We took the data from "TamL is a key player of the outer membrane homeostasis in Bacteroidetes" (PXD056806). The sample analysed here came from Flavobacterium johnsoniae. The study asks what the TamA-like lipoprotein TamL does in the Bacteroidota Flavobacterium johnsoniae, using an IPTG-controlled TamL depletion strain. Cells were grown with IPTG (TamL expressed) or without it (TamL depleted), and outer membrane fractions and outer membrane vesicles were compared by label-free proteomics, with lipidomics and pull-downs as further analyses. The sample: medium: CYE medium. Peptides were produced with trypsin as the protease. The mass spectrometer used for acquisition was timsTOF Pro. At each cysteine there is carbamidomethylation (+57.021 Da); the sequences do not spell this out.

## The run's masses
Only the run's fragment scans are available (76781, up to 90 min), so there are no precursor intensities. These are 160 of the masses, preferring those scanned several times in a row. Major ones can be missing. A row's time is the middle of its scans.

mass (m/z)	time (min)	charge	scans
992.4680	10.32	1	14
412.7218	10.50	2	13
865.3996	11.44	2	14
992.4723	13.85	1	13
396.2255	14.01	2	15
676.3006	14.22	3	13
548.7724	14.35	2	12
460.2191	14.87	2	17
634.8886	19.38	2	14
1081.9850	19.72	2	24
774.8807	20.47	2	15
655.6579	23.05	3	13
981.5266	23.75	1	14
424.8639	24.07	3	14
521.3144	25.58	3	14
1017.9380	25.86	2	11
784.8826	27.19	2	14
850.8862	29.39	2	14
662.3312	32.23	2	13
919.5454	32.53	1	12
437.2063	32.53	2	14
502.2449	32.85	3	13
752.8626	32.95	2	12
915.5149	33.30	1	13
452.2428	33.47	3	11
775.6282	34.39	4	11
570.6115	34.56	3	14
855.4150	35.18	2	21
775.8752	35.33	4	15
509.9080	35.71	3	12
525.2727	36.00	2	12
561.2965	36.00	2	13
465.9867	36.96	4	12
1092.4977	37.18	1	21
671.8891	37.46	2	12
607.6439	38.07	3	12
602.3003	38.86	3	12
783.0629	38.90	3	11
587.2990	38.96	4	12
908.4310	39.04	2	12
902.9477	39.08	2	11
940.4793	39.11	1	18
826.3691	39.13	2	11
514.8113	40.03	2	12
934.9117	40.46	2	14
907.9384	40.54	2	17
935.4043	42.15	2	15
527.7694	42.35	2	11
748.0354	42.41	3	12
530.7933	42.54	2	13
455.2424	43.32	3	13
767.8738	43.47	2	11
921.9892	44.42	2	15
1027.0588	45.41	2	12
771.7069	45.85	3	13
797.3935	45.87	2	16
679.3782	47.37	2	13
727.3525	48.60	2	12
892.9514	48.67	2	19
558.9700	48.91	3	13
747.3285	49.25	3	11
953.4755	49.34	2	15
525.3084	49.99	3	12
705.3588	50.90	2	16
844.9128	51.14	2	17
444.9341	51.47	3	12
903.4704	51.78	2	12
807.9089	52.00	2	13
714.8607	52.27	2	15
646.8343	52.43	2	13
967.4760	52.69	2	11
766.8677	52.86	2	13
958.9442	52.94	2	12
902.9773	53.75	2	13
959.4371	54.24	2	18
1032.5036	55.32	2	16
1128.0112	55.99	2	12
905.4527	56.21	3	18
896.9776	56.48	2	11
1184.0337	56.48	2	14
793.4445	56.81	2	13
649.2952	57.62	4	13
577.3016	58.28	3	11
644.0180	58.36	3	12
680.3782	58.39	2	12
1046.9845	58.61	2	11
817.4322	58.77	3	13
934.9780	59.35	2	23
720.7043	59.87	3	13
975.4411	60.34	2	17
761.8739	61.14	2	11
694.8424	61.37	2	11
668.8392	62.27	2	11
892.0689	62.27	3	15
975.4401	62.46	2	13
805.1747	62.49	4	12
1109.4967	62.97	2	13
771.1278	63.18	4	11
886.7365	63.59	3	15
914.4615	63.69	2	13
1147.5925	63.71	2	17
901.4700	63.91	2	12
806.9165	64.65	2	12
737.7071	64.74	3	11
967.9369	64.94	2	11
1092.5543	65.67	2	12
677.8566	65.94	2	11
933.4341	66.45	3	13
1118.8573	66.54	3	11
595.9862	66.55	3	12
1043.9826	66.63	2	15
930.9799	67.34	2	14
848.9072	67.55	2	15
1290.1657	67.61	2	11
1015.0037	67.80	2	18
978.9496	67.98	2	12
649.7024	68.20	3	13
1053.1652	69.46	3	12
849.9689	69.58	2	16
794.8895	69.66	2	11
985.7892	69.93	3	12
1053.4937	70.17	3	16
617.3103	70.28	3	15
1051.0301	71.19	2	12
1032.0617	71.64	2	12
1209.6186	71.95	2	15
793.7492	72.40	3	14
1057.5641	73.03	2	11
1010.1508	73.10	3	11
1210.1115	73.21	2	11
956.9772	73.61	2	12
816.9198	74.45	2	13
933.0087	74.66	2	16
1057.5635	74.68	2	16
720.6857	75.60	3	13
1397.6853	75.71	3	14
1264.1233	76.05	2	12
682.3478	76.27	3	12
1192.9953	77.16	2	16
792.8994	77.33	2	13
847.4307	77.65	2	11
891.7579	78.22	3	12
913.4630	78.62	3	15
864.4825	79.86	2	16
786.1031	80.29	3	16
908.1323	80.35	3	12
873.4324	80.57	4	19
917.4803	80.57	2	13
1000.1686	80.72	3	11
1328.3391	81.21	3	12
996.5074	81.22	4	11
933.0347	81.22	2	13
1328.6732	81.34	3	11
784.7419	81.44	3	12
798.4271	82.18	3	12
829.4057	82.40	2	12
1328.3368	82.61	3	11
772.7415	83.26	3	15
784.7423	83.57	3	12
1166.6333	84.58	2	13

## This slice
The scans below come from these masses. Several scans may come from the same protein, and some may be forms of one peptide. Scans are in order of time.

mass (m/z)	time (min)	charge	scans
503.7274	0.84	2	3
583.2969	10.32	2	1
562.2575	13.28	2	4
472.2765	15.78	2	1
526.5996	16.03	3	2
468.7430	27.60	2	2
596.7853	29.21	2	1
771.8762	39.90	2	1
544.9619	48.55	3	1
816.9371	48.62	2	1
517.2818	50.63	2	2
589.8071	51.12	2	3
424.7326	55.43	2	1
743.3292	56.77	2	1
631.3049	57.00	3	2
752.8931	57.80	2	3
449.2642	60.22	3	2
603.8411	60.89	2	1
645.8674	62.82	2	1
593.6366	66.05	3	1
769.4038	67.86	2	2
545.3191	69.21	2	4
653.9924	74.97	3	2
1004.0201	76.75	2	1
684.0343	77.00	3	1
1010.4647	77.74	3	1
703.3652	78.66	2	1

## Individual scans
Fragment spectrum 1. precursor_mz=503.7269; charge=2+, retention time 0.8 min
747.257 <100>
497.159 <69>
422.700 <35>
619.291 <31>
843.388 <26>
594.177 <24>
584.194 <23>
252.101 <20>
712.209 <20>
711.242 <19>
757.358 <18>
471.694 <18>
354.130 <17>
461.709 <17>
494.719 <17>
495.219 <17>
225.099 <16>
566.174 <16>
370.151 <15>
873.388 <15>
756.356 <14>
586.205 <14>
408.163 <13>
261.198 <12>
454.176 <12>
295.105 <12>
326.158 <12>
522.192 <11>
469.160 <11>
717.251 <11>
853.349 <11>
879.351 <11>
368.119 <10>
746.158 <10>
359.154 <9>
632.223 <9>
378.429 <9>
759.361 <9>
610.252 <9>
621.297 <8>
Top hit: YSHEDDIK
P(correct): 99%
Source protein: Hypothetical lipoprotein (Fjoh_0151, A5FNN3)
Marked peaks: 370.15 b3-H2O, 494.72 parent-H2O²⁺, 495.22 parent-NH3²⁺, 497.16 internal-HEDD, 619.29 y5, 632.22 b5, 747.26 b6, 756.36 y6, 843.39 y7

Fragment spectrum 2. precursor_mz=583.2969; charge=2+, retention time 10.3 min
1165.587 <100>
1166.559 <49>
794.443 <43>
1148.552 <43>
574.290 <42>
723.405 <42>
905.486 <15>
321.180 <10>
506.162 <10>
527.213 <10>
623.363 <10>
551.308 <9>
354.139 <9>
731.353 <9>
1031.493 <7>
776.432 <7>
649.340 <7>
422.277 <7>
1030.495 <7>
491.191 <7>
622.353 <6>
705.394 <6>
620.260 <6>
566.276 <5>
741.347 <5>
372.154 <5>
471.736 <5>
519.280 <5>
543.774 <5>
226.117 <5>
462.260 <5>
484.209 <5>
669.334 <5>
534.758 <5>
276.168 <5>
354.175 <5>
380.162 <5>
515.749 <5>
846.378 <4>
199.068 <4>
Top hit: ENQATAEFKK
P(correct): 99%
Source protein: DUF1800 domain-containing protein (Fjoh_0519, A5FML8)
Marked peaks: 354.14 b3-H2O, 372.15 b3, 422.28 y3, 527.21 b5-NH3, 574.29 parent-H2O²⁺, 622.35 y5, 705.39 y6-H2O, 723.41 y6, 776.43 y7-H2O, 794.44 y7, 905.49 y8-NH3, 1165.59 parent

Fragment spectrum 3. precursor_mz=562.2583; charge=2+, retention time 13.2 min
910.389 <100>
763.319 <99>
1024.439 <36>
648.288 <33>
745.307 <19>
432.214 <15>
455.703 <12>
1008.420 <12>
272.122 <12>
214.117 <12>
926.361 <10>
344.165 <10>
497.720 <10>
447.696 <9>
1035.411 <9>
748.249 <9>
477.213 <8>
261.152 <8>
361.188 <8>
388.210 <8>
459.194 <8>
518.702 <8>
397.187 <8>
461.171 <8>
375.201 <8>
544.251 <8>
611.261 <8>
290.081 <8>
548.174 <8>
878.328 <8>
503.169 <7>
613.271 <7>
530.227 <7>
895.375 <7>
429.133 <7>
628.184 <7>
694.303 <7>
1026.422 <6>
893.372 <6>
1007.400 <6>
Top hit: VNFDSEGNNK
P(correct): 99%
Source protein: DUF1800 domain-containing protein (Fjoh_0519, A5FML8)
Marked peaks: 214.12 b2, 261.15 y2, 344.17 b3-NH3, 361.19 b3, 375.20 y3, 432.21 y4, 455.70 y8²⁺, 459.19 b4-NH3, 648.29 y6, 745.31 y7-H2O, 763.32 y7, 893.37 y8-NH3, 910.39 y8, 1007.40 y9-NH3, 1024.44 y9

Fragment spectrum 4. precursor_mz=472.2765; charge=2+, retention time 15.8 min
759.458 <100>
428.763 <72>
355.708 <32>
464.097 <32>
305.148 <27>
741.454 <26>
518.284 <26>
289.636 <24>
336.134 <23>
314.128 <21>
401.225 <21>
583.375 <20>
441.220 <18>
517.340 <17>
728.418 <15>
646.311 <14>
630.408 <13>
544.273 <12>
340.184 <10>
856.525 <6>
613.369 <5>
Top hit: SPELLKEK
P(correct): 99%
Source protein: GNAT family N-acetyltransferase (Fjoh_3197, A5FF10)
Marked peaks: 428.76 y7²⁺, 517.34 y4, 630.41 y5, 741.45 y6-H2O, 759.46 y6, 856.53 y7

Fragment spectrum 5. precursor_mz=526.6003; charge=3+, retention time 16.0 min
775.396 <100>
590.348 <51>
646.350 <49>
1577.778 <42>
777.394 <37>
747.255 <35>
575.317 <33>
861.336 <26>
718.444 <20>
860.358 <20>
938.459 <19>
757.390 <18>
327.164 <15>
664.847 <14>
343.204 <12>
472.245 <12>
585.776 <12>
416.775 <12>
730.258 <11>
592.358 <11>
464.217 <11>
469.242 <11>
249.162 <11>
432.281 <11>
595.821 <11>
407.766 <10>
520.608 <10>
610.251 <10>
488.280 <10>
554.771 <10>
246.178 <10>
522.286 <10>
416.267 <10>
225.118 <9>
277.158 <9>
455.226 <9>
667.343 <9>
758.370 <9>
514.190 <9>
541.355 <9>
Top hit: YSHEDDIKTGSVVK
P(correct): 90%
Source protein: Hypothetical lipoprotein (Fjoh_0151, A5FNN3)
Marked peaks: 246.18 y2, 416.27 y8²⁺, 432.28 y4, 472.25 y13³⁺, 522.29 y10-H2O²⁺, 590.35 y6, 595.82 y11²⁺, 718.44 y7, 747.26 b6, 1577.78 parent
Probably co-isolated: LYEASNAGVK, charge 2, m/z 526.27; its peaks: 488.28 y5, 575.32 y6, 646.35 y7, 775.40 y8, 938.46 y9

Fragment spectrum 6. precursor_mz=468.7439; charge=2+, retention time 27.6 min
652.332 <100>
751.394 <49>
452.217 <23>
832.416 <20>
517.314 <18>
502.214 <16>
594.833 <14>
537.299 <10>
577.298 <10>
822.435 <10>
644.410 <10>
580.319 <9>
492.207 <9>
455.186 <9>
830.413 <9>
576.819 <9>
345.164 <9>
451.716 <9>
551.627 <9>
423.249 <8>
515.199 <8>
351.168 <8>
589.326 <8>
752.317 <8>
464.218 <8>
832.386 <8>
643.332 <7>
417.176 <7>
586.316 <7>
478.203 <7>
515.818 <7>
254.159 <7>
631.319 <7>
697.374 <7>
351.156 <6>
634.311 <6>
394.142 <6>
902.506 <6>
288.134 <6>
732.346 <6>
Top hit: NAVDNYIK
P(correct): 95%
Source protein: N-acetylmuramic acid 6-phosphate etherase (murQ, A0A1M5P4X9)
Marked peaks: 492.21 internal-VDNY, 537.30 y4, 634.31 y5-H2O, 652.33 y5, 751.39 y6, 822.44 y7

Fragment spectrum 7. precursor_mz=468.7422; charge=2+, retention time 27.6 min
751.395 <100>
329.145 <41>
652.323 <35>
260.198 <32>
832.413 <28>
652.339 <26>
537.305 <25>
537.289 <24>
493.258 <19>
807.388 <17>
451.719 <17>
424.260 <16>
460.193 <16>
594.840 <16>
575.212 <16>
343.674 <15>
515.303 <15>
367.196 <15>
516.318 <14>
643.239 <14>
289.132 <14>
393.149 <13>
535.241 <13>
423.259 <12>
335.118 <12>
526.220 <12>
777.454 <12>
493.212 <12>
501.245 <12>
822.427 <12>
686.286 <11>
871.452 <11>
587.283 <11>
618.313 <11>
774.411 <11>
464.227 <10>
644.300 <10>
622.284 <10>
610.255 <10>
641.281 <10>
Same precursor as scan 6 and at about the same time. Shared peaks include that scan's y4, y5, y6 and y7.
Top hit: NAVDNYIK
P(correct): 99%
Source protein: N-acetylmuramic acid 6-phosphate etherase (murQ, A0A1M5P4X9)
Marked peaks: 260.20 y2, 329.15 internal-VDN, 367.20 y6-H2O²⁺, 423.26 y3, 537.31 y4, 652.32 y5, 751.40 y6, 822.43 y7

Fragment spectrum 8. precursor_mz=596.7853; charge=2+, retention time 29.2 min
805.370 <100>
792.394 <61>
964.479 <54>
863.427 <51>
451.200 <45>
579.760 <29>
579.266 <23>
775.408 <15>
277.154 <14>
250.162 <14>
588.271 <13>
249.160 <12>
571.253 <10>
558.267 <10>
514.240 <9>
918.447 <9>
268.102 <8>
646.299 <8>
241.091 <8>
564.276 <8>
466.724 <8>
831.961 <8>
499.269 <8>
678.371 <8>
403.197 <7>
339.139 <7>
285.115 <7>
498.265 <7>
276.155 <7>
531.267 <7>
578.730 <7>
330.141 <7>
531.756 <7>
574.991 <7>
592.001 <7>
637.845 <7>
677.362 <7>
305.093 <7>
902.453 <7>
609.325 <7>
Top hit: NNTADLLCSGK
P(correct): 99%
Source protein: DUF1800 domain-containing protein (Fjoh_0519, A5FML8)
Marked peaks: 305.09 internal-CSG, 330.14 b3, 451.20 y4, 564.28 y5, 588.27 parent-NH3²⁺, 677.36 y6, 792.39 y7, 863.43 y8, 964.48 y9

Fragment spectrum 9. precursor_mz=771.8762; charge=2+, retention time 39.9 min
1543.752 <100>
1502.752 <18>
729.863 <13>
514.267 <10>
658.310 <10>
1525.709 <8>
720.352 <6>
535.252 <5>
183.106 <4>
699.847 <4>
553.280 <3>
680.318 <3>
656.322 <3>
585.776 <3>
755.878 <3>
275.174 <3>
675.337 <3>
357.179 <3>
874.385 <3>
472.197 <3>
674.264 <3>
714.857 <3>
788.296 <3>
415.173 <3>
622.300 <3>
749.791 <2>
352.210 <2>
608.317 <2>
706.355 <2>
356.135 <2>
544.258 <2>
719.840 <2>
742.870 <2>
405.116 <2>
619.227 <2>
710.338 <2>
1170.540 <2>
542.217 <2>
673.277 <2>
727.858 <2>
Top hit: NIEDNSDKIYFGK
P(correct): 90%
Source protein: DUF1800 domain-containing protein (Fjoh_0519, A5FML8)
Marked peaks: 357.18 b3, 472.20 b4, 514.27 y4, 658.31 y11²⁺, 673.28 b6, 714.86 y12²⁺, 788.30 b7

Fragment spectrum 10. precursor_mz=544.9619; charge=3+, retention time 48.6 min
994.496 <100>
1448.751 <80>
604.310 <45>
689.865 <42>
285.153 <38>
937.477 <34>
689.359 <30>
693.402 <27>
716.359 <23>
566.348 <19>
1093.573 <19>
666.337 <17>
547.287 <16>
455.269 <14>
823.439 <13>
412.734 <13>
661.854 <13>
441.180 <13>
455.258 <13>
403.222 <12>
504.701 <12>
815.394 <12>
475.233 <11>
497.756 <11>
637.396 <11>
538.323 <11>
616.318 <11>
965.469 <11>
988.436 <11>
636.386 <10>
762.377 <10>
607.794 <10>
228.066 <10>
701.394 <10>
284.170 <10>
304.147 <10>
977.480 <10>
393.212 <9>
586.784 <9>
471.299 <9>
Top hit: ALAGLNVGDEGAVYRK
P(correct): 99%
Source protein: DUF1800 domain-containing protein (Fjoh_0519, A5FML8)
Marked peaks: 497.76 y9²⁺, 547.29 y10²⁺, 604.31 y11²⁺, 636.39 y5, 689.36 y13²⁺, 689.87 y13²⁺+i, 693.40 y6, 716.36 y14-NH3²⁺, 937.48 y8, 977.48 y9-NH3, 994.50 y9, 1093.57 y10, 1448.75 y14

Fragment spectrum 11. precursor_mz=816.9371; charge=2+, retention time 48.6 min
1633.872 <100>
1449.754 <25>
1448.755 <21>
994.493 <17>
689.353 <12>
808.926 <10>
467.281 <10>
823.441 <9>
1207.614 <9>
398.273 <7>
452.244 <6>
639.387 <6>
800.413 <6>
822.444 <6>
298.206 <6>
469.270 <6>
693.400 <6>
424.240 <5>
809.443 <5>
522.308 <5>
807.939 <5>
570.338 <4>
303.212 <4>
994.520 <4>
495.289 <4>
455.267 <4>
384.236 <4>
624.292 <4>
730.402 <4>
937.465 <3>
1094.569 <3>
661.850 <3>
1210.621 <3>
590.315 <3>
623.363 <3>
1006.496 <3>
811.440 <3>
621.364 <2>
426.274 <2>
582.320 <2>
Same neutral mass as scan 10, in a different charge state and at about the same time. Shared peaks include that scan's y6, y8, y9, y13²⁺ and y14.
Top hit: ALAGLNVGDEGAVYRK
P(correct): 99%
Source protein: DUF1800 domain-containing protein (Fjoh_0519, A5FML8)
Marked peaks: 303.21 y2, 398.27 a5, 426.27 b5, 522.31 b6-H2O, 621.36 b7-H2O, 639.39 b7, 689.35 y13²⁺, 693.40 y6, 807.94 parent-H2O²⁺, 811.44 b9, 822.44 y7, 937.47 y8, 994.49 y9, 1207.61 y11, 1448.76 y14, 1449.75 y14+i

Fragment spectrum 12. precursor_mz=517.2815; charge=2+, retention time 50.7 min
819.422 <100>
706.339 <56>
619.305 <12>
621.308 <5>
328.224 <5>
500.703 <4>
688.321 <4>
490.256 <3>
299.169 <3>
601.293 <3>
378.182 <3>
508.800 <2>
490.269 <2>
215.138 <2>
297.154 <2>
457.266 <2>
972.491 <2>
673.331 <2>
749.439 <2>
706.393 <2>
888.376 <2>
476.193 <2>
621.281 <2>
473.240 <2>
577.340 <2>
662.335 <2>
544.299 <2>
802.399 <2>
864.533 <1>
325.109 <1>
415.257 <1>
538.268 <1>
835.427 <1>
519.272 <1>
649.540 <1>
Top hit: TIISELSDR
P(correct): 99%
Source protein: DUF1800 domain-containing protein (Fjoh_0519, A5FML8)
Marked peaks: 215.14 b2, 328.22 b3, 415.26 b4, 473.24 y4-NH3, 544.30 b5, 601.29 y5-H2O, 619.31 y5, 688.32 y6-H2O, 706.34 y6, 802.40 y7-NH3, 819.42 y7

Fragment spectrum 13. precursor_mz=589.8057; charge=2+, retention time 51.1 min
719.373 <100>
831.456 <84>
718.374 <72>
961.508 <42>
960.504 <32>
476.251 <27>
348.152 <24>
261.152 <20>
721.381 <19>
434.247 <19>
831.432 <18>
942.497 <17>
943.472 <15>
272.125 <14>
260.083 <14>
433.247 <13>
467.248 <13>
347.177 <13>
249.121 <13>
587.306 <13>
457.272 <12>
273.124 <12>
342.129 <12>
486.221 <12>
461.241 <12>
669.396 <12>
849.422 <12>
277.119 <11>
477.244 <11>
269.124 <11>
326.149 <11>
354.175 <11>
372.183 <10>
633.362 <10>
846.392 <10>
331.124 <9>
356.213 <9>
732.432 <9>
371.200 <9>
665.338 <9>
Top hit: AFEIEISQNK
P(correct): 99%
Source protein: Aspartate kinase (Fjoh_2575, A5FGQ9)
Marked peaks: 261.15 y2, 348.15 b3, 372.18 y3-NH3, 433.25 a4, 461.24 b4, 476.25 y4, 718.37 y6, 831.46 y7, 942.50 y8-H2O, 943.47 y8-NH3, 960.50 y8

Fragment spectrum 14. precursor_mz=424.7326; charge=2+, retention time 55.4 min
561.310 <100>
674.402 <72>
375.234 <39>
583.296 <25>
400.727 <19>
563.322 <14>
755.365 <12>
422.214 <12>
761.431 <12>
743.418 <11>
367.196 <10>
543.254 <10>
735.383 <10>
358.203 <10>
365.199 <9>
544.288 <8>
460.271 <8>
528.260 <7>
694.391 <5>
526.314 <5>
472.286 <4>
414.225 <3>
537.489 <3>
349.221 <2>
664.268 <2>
Top hit: SSLWSLR
P(correct): 99%
Source protein: DUF1800 domain-containing protein (Fjoh_0519, A5FML8)
Marked peaks: 358.20 y3-NH3, 375.23 y3, 543.25 b5-H2O, 544.29 y4-NH3, 561.31 y4, 674.40 y5, 743.42 y6-H2O, 761.43 y6

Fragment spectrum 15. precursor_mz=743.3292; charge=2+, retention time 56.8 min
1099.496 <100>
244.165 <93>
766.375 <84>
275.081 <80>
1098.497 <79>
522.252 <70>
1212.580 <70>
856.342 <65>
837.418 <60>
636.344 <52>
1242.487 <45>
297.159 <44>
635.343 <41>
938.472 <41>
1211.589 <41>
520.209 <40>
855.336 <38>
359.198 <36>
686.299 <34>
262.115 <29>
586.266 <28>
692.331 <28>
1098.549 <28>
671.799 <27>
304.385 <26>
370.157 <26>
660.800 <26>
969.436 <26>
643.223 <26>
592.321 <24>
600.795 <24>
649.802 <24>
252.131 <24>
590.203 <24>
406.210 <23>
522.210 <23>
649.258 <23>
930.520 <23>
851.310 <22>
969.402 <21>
Top hit: NCLCTAMLYDPK
P(correct): 99%
Source protein: GNAT family N-acetyltransferase (Fjoh_3197, A5FF10)
Marked peaks: 244.17 y2, 275.08 b2, 359.20 y3, 370.16 b3-H2O, 522.25 y4, 635.34 y5, 686.30 y11²⁺, 766.38 y6, 837.42 y7, 851.31 b7, 938.47 y8, 1098.50 y9, 1099.50 y9+i, 1211.59 y10, 1242.49 b10

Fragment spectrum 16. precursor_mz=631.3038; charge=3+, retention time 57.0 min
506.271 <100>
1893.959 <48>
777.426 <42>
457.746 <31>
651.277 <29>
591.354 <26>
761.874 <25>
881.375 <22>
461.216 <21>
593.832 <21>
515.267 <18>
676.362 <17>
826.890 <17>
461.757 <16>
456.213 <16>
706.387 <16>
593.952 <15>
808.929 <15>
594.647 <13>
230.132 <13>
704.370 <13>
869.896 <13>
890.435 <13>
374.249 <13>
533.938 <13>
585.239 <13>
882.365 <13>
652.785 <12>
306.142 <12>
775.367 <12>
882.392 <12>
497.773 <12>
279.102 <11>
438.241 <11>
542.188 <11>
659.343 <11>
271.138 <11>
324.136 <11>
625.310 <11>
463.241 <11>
Top hit: YDFDPKDPHADFAVVR
P(correct): 90%
Source protein: DUF1800 domain-containing protein (Fjoh_0519, A5FML8)
Marked peaks: 279.10 b2, 457.75 y8²⁺, 506.27 y9²⁺, 585.24 b10-NH3²⁺, 591.35 y5, 625.31 parent-H2O³⁺, 651.28 b11²⁺, 676.36 y12²⁺, 706.39 y6, 777.43 y7, 881.38 b7

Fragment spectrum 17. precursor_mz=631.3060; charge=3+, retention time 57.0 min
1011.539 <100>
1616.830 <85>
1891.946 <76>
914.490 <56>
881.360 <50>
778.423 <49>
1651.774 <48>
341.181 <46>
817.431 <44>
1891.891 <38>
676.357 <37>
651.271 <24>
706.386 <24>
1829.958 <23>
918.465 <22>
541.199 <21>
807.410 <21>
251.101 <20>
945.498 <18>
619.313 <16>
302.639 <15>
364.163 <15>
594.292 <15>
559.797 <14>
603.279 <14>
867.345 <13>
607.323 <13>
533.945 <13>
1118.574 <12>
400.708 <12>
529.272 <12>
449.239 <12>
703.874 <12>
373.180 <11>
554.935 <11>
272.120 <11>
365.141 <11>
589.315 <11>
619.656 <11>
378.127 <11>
The same precursor as scan 16 and at about the same time. The peaks in common include that scan's b7, b11²⁺, y6 and y12²⁺.
Top hit: YDFDPKDPHADFAVVR
P(correct): 90%
Source protein: DUF1800 domain-containing protein (Fjoh_0519, A5FML8)
Marked peaks: 251.10 a2, 341.18 internal-DPK, 378.13 internal-DFD, 449.24 y8-NH3²⁺, 541.20 b4, 619.31 y11-NH3²⁺, 651.27 b11²⁺, 676.36 y12²⁺, 706.39 y6, 807.41 y14²⁺, 881.36 b7, 914.49 y8, 1011.54 y9, 1891.89 parent
Probably co-isolated: QFPNSTVSITDIKPCGK, charge 3, m/z 631.32; its peaks: 364.16 y3, 589.32 y5, 918.47 y8, 1616.83 y15

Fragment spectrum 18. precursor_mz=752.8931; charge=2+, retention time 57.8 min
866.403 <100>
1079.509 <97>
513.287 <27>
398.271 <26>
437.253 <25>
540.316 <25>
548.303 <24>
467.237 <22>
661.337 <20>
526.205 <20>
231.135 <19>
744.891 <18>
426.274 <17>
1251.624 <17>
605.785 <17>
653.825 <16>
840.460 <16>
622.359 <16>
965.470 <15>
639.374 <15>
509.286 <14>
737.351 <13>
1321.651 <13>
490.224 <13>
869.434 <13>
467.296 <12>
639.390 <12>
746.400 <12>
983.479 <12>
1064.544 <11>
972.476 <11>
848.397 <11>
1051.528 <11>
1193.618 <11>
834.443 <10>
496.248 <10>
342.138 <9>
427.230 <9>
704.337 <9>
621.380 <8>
Compared with scan 11, this peptide measures about 128.09 Da lighter. Shared peaks include scan 11's b5 and b7. Shifted by that mass: that scan's y9 to 866.40 (y8 here), y11 to 1079.51 (y10 here).
Top hit: ALAGLNVGDEGAVYR
P(correct): 90%
Source protein: DUF1800 domain-containing protein (Fjoh_0519, A5FML8)
Marked peaks: 426.27 b5, 437.25 y3, 540.32 b6, 621.38 b7-H2O, 622.36 b7-NH3, 639.39 b7, 848.40 y8-H2O, 866.40 y8, 965.47 y9, 1079.51 y10

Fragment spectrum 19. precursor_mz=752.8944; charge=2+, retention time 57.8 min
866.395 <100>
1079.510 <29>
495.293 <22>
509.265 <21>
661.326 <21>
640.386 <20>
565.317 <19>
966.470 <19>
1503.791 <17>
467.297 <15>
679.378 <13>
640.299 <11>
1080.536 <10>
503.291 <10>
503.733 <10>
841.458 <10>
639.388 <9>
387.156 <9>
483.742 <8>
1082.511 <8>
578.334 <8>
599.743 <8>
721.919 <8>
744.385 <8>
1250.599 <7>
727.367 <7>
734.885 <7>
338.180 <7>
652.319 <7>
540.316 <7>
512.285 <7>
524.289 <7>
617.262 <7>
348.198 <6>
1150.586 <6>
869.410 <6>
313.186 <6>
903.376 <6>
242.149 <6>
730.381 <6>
The same precursor as scan 18 and at about the same time. Shared peaks include scan 18's b6, b7, y8 and y10.
Top hit: ALAGLNVGDEGAVYR
P(correct): 90%
Source protein: DUF1800 domain-containing protein (Fjoh_0519, A5FML8)
Marked peaks: 242.15 internal-LAG, 313.19 b4, 338.18 y2, 540.32 b6, 565.32 y5, 639.39 b7, 652.32 y13-NH3²⁺, 679.38 b8-NH3, 744.39 parent-NH3²⁺, 866.40 y8, 1079.51 y10, 1150.59 b13-NH3

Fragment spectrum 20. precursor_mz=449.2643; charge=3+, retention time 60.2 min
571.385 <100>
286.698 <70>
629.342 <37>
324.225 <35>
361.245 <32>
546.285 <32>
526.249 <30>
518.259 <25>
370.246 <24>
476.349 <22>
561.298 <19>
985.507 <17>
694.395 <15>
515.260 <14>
Top hit: QKFEIEPLLTK
P(correct): 60%
Source protein: DUF1800 domain-containing protein (Fjoh_0519, A5FML8), if the peptide is right
Marked peaks: 361.25 y3, 515.26 b4-H2O, 571.39 y5

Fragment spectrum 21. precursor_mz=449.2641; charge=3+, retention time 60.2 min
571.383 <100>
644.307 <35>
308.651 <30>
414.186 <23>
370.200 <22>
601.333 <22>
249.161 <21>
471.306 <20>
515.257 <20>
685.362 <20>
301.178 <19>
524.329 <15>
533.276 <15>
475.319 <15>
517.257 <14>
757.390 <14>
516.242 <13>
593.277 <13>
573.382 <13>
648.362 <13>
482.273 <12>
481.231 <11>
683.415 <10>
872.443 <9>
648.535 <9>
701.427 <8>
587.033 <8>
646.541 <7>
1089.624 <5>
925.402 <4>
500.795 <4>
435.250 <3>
Top hit: QKFEIEPLLTK
P(correct): 90%
Source protein: DUF1800 domain-containing protein (Fjoh_0519, A5FML8)
Marked peaks: 515.26 b4-H2O, 516.24 b4-NH3, 533.28 b4, 571.38 y5, 757.39 b6-H2O, 872.44 b7, 1089.62 y9

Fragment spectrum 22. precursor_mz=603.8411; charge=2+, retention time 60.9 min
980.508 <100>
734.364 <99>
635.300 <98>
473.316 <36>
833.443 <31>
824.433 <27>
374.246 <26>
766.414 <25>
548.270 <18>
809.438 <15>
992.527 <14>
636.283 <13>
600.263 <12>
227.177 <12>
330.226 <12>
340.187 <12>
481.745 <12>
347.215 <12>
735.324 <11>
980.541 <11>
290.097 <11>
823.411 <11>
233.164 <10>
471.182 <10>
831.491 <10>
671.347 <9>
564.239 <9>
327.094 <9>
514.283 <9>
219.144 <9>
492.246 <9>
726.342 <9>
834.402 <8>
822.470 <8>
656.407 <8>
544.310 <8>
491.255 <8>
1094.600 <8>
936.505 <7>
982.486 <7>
Top hit: LLFVVSDSAQK
P(correct): 99%
Source protein: DUF1800 domain-containing protein (Fjoh_0519, A5FML8)
Marked peaks: 227.18 b2, 374.25 b3, 473.32 b4, 481.75 y9-H2O²⁺, 548.27 y5, 635.30 y6, 734.36 y7, 833.44 y8, 980.51 y9

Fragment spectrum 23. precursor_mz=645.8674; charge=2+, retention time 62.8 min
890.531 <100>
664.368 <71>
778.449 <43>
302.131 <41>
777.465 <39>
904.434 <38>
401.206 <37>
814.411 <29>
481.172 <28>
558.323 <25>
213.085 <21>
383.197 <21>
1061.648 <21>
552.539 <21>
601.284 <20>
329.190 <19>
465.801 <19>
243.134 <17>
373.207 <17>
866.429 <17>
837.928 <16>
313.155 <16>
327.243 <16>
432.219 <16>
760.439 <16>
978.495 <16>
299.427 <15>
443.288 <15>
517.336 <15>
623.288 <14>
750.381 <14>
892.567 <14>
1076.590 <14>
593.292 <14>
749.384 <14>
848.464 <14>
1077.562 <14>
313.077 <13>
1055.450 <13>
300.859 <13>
Top hit: ETAVILPYAVSK
P(correct): 90%
Source protein: GNAT family N-acetyltransferase (Fjoh_3197, A5FF10)
Marked peaks: 213.09 b2-H2O, 302.13 b3, 373.21 a4, 383.20 b4-H2O, 401.21 b4, 664.37 y6, 760.44 y7-NH3, 777.47 y7, 890.53 y8

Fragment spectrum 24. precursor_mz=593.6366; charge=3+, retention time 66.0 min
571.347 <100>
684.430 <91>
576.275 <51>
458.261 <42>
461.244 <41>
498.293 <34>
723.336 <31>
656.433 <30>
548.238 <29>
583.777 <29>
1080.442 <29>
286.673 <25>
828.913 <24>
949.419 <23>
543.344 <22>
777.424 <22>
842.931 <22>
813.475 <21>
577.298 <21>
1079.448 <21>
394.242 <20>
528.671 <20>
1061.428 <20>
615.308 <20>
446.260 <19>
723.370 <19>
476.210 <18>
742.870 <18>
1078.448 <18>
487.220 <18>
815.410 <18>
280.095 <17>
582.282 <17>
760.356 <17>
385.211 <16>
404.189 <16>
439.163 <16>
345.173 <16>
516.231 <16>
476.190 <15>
Top hit: TKDILIENEFDWQK
P(correct): 99%
Source protein: WbqC-like protein family protein (SAMN05444388_103190, A0A1M5KS47)
Marked peaks: 345.17 b3, 458.26 b4, 461.24 y3, 543.34 a5, 548.24 y8²⁺, 571.35 b5, 576.28 y4, 656.43 a6, 684.43 b6, 723.34 y5, 813.48 b7, 949.42 y7-NH3, 1078.45 y8-NH3, 1079.45 y8-NH3+i

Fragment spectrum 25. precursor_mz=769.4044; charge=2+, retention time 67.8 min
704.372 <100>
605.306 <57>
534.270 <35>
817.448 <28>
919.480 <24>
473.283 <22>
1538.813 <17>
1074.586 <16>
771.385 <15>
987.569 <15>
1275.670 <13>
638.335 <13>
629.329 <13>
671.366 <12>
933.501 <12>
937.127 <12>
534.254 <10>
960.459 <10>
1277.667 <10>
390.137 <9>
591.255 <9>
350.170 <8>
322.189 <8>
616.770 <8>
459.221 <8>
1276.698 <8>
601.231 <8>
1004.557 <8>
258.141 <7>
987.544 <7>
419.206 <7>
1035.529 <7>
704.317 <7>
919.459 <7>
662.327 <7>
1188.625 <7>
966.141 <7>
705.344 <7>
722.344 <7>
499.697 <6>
Top hit: YVSNSGLIVAPDFR
P(correct): 99%
Source protein: GNAT family N-acetyltransferase (Fjoh_3197, A5FF10)
Marked peaks: 322.19 y2, 350.17 b3, 419.21 y3-H2O, 534.27 y4, 605.31 y5, 629.33 y12-H2O²⁺, 638.34 y12²⁺, 704.32 b7-NH3, 704.37 y6, 817.45 y7, 933.50 b9, 987.57 y9, 1004.56 b10, 1074.59 y10, 1188.63 y11, 1275.67 y12

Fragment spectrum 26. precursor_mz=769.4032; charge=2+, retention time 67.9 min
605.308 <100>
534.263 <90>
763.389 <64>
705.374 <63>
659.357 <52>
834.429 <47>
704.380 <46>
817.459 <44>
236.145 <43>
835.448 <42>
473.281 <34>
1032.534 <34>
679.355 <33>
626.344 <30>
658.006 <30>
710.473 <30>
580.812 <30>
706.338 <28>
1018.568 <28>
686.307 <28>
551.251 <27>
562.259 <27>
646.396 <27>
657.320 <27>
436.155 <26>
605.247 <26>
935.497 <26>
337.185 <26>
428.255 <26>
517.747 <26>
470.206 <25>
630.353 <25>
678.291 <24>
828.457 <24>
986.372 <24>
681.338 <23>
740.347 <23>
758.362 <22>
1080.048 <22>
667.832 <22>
The same precursor as scan 25 and at about the same time. The peaks in common include that scan's y4, y5, y6 and y7.
Top hit: YVSNSGLIVAPDFR
P(correct): 90%
Source protein: GNAT family N-acetyltransferase (Fjoh_3197, A5FF10)
Marked peaks: 534.26 y4, 551.25 b5, 605.31 y5, 679.36 y13-NH3²⁺, 704.38 y6, 817.46 y7, 834.43 b8

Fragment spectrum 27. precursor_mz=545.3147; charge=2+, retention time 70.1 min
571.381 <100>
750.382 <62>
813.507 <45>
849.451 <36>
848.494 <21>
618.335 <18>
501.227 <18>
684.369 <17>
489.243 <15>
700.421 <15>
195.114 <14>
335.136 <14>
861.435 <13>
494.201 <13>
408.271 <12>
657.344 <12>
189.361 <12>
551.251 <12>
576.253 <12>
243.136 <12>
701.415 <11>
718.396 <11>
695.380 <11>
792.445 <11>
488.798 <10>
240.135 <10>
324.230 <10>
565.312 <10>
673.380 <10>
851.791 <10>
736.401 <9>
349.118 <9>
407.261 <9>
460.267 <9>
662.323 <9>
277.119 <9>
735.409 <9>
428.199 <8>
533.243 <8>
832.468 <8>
Top hit: FEIEPLLTK
P(correct): 90%
Source protein: DUF1800 domain-containing protein (Fjoh_0519, A5FML8)
Marked peaks: 277.12 b2, 324.23 internal-PLL, 407.26 y7²⁺, 501.23 b4-H2O, 571.38 y5, 700.42 y6, 813.51 y7

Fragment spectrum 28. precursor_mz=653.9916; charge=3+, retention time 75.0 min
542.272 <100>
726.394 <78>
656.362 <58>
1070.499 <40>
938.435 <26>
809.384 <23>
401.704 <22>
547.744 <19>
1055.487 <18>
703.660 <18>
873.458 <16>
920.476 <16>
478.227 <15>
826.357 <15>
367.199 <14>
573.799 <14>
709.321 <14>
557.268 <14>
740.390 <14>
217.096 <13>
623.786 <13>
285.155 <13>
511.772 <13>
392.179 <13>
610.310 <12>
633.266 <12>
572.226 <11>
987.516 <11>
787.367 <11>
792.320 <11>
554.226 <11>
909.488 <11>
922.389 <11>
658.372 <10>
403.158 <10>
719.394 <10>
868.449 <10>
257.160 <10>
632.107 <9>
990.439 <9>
Top hit: GNIVNTTDASNFALGYFR
P(correct): 90%
Source protein: Hypothetical lipoprotein (Fjoh_0151, A5FNN3)
Marked peaks: 257.16 a3, 285.16 b3, 367.20 b4-NH3, 542.27 y4, 726.39 y6, 873.46 y7

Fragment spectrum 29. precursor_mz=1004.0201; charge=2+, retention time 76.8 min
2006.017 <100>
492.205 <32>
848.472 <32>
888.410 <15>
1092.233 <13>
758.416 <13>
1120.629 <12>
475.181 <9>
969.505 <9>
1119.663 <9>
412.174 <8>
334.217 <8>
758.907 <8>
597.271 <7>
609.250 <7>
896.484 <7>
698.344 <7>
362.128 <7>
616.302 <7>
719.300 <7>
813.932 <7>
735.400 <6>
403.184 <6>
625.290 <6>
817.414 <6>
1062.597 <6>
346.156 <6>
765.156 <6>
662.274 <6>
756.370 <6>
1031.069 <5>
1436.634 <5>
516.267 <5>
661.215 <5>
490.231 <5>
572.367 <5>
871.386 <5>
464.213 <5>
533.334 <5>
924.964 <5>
Top hit: NTFEPEAVGTLISDTVVSK
P(correct): 90%
Source protein: Aspartate kinase (Fjoh_2575, A5FGQ9)
Marked peaks: 403.18 internal-SDTV, 464.21 a4, 475.18 b4-NH3, 492.21 b4, 533.33 y5, 735.40 y7, 758.42 y15²⁺, 813.93 y16-H2O²⁺, 848.47 y8, 871.39 b8-NH3, 888.41 b8, 896.48 y17²⁺, 1062.60 y10

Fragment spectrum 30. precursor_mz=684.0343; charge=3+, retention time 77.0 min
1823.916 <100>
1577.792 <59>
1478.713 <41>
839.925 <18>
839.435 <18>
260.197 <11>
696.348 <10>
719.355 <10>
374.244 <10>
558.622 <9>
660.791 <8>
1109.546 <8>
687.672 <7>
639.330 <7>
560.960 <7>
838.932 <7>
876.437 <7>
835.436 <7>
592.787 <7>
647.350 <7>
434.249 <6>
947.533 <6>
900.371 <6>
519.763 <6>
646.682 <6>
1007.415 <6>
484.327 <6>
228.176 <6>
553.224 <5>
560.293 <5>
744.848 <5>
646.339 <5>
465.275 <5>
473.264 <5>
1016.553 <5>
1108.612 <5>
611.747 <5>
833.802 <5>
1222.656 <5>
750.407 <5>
Against scan 22, this peptide measures about 843.41 Da heavier. The peaks in common include scan 22's b3. Shifted by that mass: scan 22's y6 to 1478.71 (y13 here), y7 to 1577.79 (y14 here), y9 to 1823.92 (y16 here).
Top hit: LLFVVSDSAQKDMENLLK
P(correct): 90%
Source protein: DUF1800 domain-containing protein (Fjoh_0519, A5FML8)
Marked peaks: 260.20 y2, 374.24 b3, 646.34 y17³⁺, 696.35 y12²⁺, 838.93 y15²⁺, 1478.71 y13, 1577.79 y14, 1823.92 y16

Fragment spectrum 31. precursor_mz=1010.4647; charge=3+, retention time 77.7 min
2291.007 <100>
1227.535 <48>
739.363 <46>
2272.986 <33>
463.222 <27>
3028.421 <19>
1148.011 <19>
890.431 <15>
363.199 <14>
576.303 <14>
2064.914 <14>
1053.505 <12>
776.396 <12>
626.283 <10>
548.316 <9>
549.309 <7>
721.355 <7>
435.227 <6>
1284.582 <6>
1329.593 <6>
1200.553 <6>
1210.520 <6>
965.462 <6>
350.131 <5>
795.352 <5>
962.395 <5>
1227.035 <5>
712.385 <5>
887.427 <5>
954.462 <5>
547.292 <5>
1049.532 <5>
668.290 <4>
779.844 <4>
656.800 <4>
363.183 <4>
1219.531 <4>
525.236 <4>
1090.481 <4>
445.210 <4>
Top hit: SDFLIYPEYEITNDEFYNGNEISTR
P(correct): 99%
Source protein: Hypothetical lipoprotein (Fjoh_0151, A5FNN3)
Marked peaks: 350.13 b3, 363.20 y3, 435.23 a4, 445.21 b4-H2O, 463.22 b4, 576.30 b5, 656.80 y11-NH3²⁺, 721.36 b6-H2O, 739.36 b6, 776.40 y7, 779.84 y13²⁺, 890.43 y8, 965.46 b8, 1053.51 y9, 1200.55 y10, 1227.54 y20²⁺, 1329.59 y11, 2064.91 y17, 2272.99 y19-H2O, 2291.01 y19

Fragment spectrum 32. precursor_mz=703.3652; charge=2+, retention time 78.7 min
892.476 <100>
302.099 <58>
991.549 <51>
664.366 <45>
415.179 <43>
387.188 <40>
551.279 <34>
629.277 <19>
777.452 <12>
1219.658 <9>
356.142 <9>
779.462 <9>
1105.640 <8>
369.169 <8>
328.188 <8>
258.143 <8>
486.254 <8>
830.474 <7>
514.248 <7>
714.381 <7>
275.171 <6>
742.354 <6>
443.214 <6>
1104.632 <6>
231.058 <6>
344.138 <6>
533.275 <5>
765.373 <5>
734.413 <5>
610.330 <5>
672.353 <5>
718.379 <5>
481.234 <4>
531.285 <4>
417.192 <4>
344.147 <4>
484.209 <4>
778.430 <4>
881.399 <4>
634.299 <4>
Top hit: ADDLVDIIFEQK
P(correct): 99%
Source protein: DUF1800 domain-containing protein (Fjoh_0519, A5FML8)
Marked peaks: 258.14 y2-NH3, 275.17 y2, 302.10 b3, 328.19 internal-DLV, 344.15 internal-DDL, 387.19 y3-NH3, 415.18 b4, 443.21 internal-DDLV, 486.25 a5, 514.25 b5, 533.28 y4-H2O, 551.28 y4, 610.33 y10²⁺, 629.28 b6, 664.37 y5, 742.35 b7, 777.45 y6, 892.48 y7, 991.55 y8, 1104.63 y9, 1105.64 y9+i, 1219.66 y10

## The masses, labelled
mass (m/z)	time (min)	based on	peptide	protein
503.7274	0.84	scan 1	YSHEDDIK	Hypothetical lipoprotein (A5FNN3)
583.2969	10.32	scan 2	ENQATAEFKK	DUF1800 domain-containing protein (A5FML8)
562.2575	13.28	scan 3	VNFDSEGNNK	DUF1800 domain-containing protein (A5FML8)
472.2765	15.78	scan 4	SPELLKEK	GNAT family N-acetyltransferase (A5FF10)
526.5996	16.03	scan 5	YSHEDDIKTGSVVK	Hypothetical lipoprotein (A5FNN3)
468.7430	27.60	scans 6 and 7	NAVDNYIK	murQ
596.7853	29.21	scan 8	NNTADLLCSGK	DUF1800 domain-containing protein (A5FML8)
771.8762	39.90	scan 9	NIEDNSDKIYFGK	DUF1800 domain-containing protein (A5FML8)
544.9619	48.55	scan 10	ALAGLNVGDEGAVYRK	DUF1800 domain-containing protein (A5FML8)
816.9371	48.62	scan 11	ALAGLNVGDEGAVYRK	DUF1800 domain-containing protein (A5FML8)
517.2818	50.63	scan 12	TIISELSDR	DUF1800 domain-containing protein (A5FML8)
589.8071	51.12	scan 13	AFEIEISQNK	Aspartate kinase (A5FGQ9)
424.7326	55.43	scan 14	SSLWSLR	DUF1800 domain-containing protein (A5FML8)
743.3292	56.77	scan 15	NCLCTAMLYDPK	GNAT family N-acetyltransferase (A5FF10)
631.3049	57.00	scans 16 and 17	YDFDPKDPHADFAVVR	DUF1800 domain-containing protein (A5FML8)
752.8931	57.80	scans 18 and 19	ALAGLNVGDEGAVYR	DUF1800 domain-containing protein (A5FML8)
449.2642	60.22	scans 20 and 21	QKFEIEPLLTK	DUF1800 domain-containing protein (A5FML8)
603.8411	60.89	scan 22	LLFVVSDSAQK	DUF1800 domain-containing protein (A5FML8)
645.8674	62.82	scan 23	ETAVILPYAVSK	GNAT family N-acetyltransferase (A5FF10)
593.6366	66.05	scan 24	TKDILIENEFDWQK	WbqC-like protein family protein (A0A1M5KS47)
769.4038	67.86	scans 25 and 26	YVSNSGLIVAPDFR	GNAT family N-acetyltransferase (A5FF10)
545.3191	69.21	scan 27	FEIEPLLTK	DUF1800 domain-containing protein (A5FML8)
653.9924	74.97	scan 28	GNIVNTTDASNFALGYFR	Hypothetical lipoprotein (A5FNN3)
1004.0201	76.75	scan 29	NTFEPEAVGTLISDTVVSK	Aspartate kinase (A5FGQ9)
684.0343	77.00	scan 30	LLFVVSDSAQKDMENLLK	DUF1800 domain-containing protein (A5FML8)
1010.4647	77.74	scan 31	SDFLIYPEYEITNDEFYNGNEISTR	Hypothetical lipoprotein (A5FNN3)
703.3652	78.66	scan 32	ADDLVDIIFEQK	DUF1800 domain-containing protein (A5FML8)

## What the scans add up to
- Scans 1, 5, 28 and 31: 4 peptides of Hypothetical lipoprotein (Fjoh_0151, A5FNN3). These scans cover residues 178-216 and 251-268 of its 280 residues.
- Scans 2, 3, 8, 9, 10, 11, 12, 14, 16, 17, 18, 19, 21, 22, 27, 30 and 32: 14 peptides of DUF1800 domain-containing protein (Fjoh_0519, A5FML8). These scans cover residues 4-10, 78-87, 197-225, 231-242, 276-286, 361-371 and 399-451 of its 465 residues. Scan 20 may belong here too.
- Scans 4, 15, 23, 25 and 26: 4 peptides of GNAT family N-acetyltransferase (Fjoh_3197, A5FF10). These scans cover residues 9-20, 60-67, 97-110 and 187-198 of its 202 residues.
- Scans 13 and 29: 2 peptides of Aspartate kinase (Fjoh_2575, A5FGQ9). These scans cover residues 283-301 and 376-385 of its 815 residues.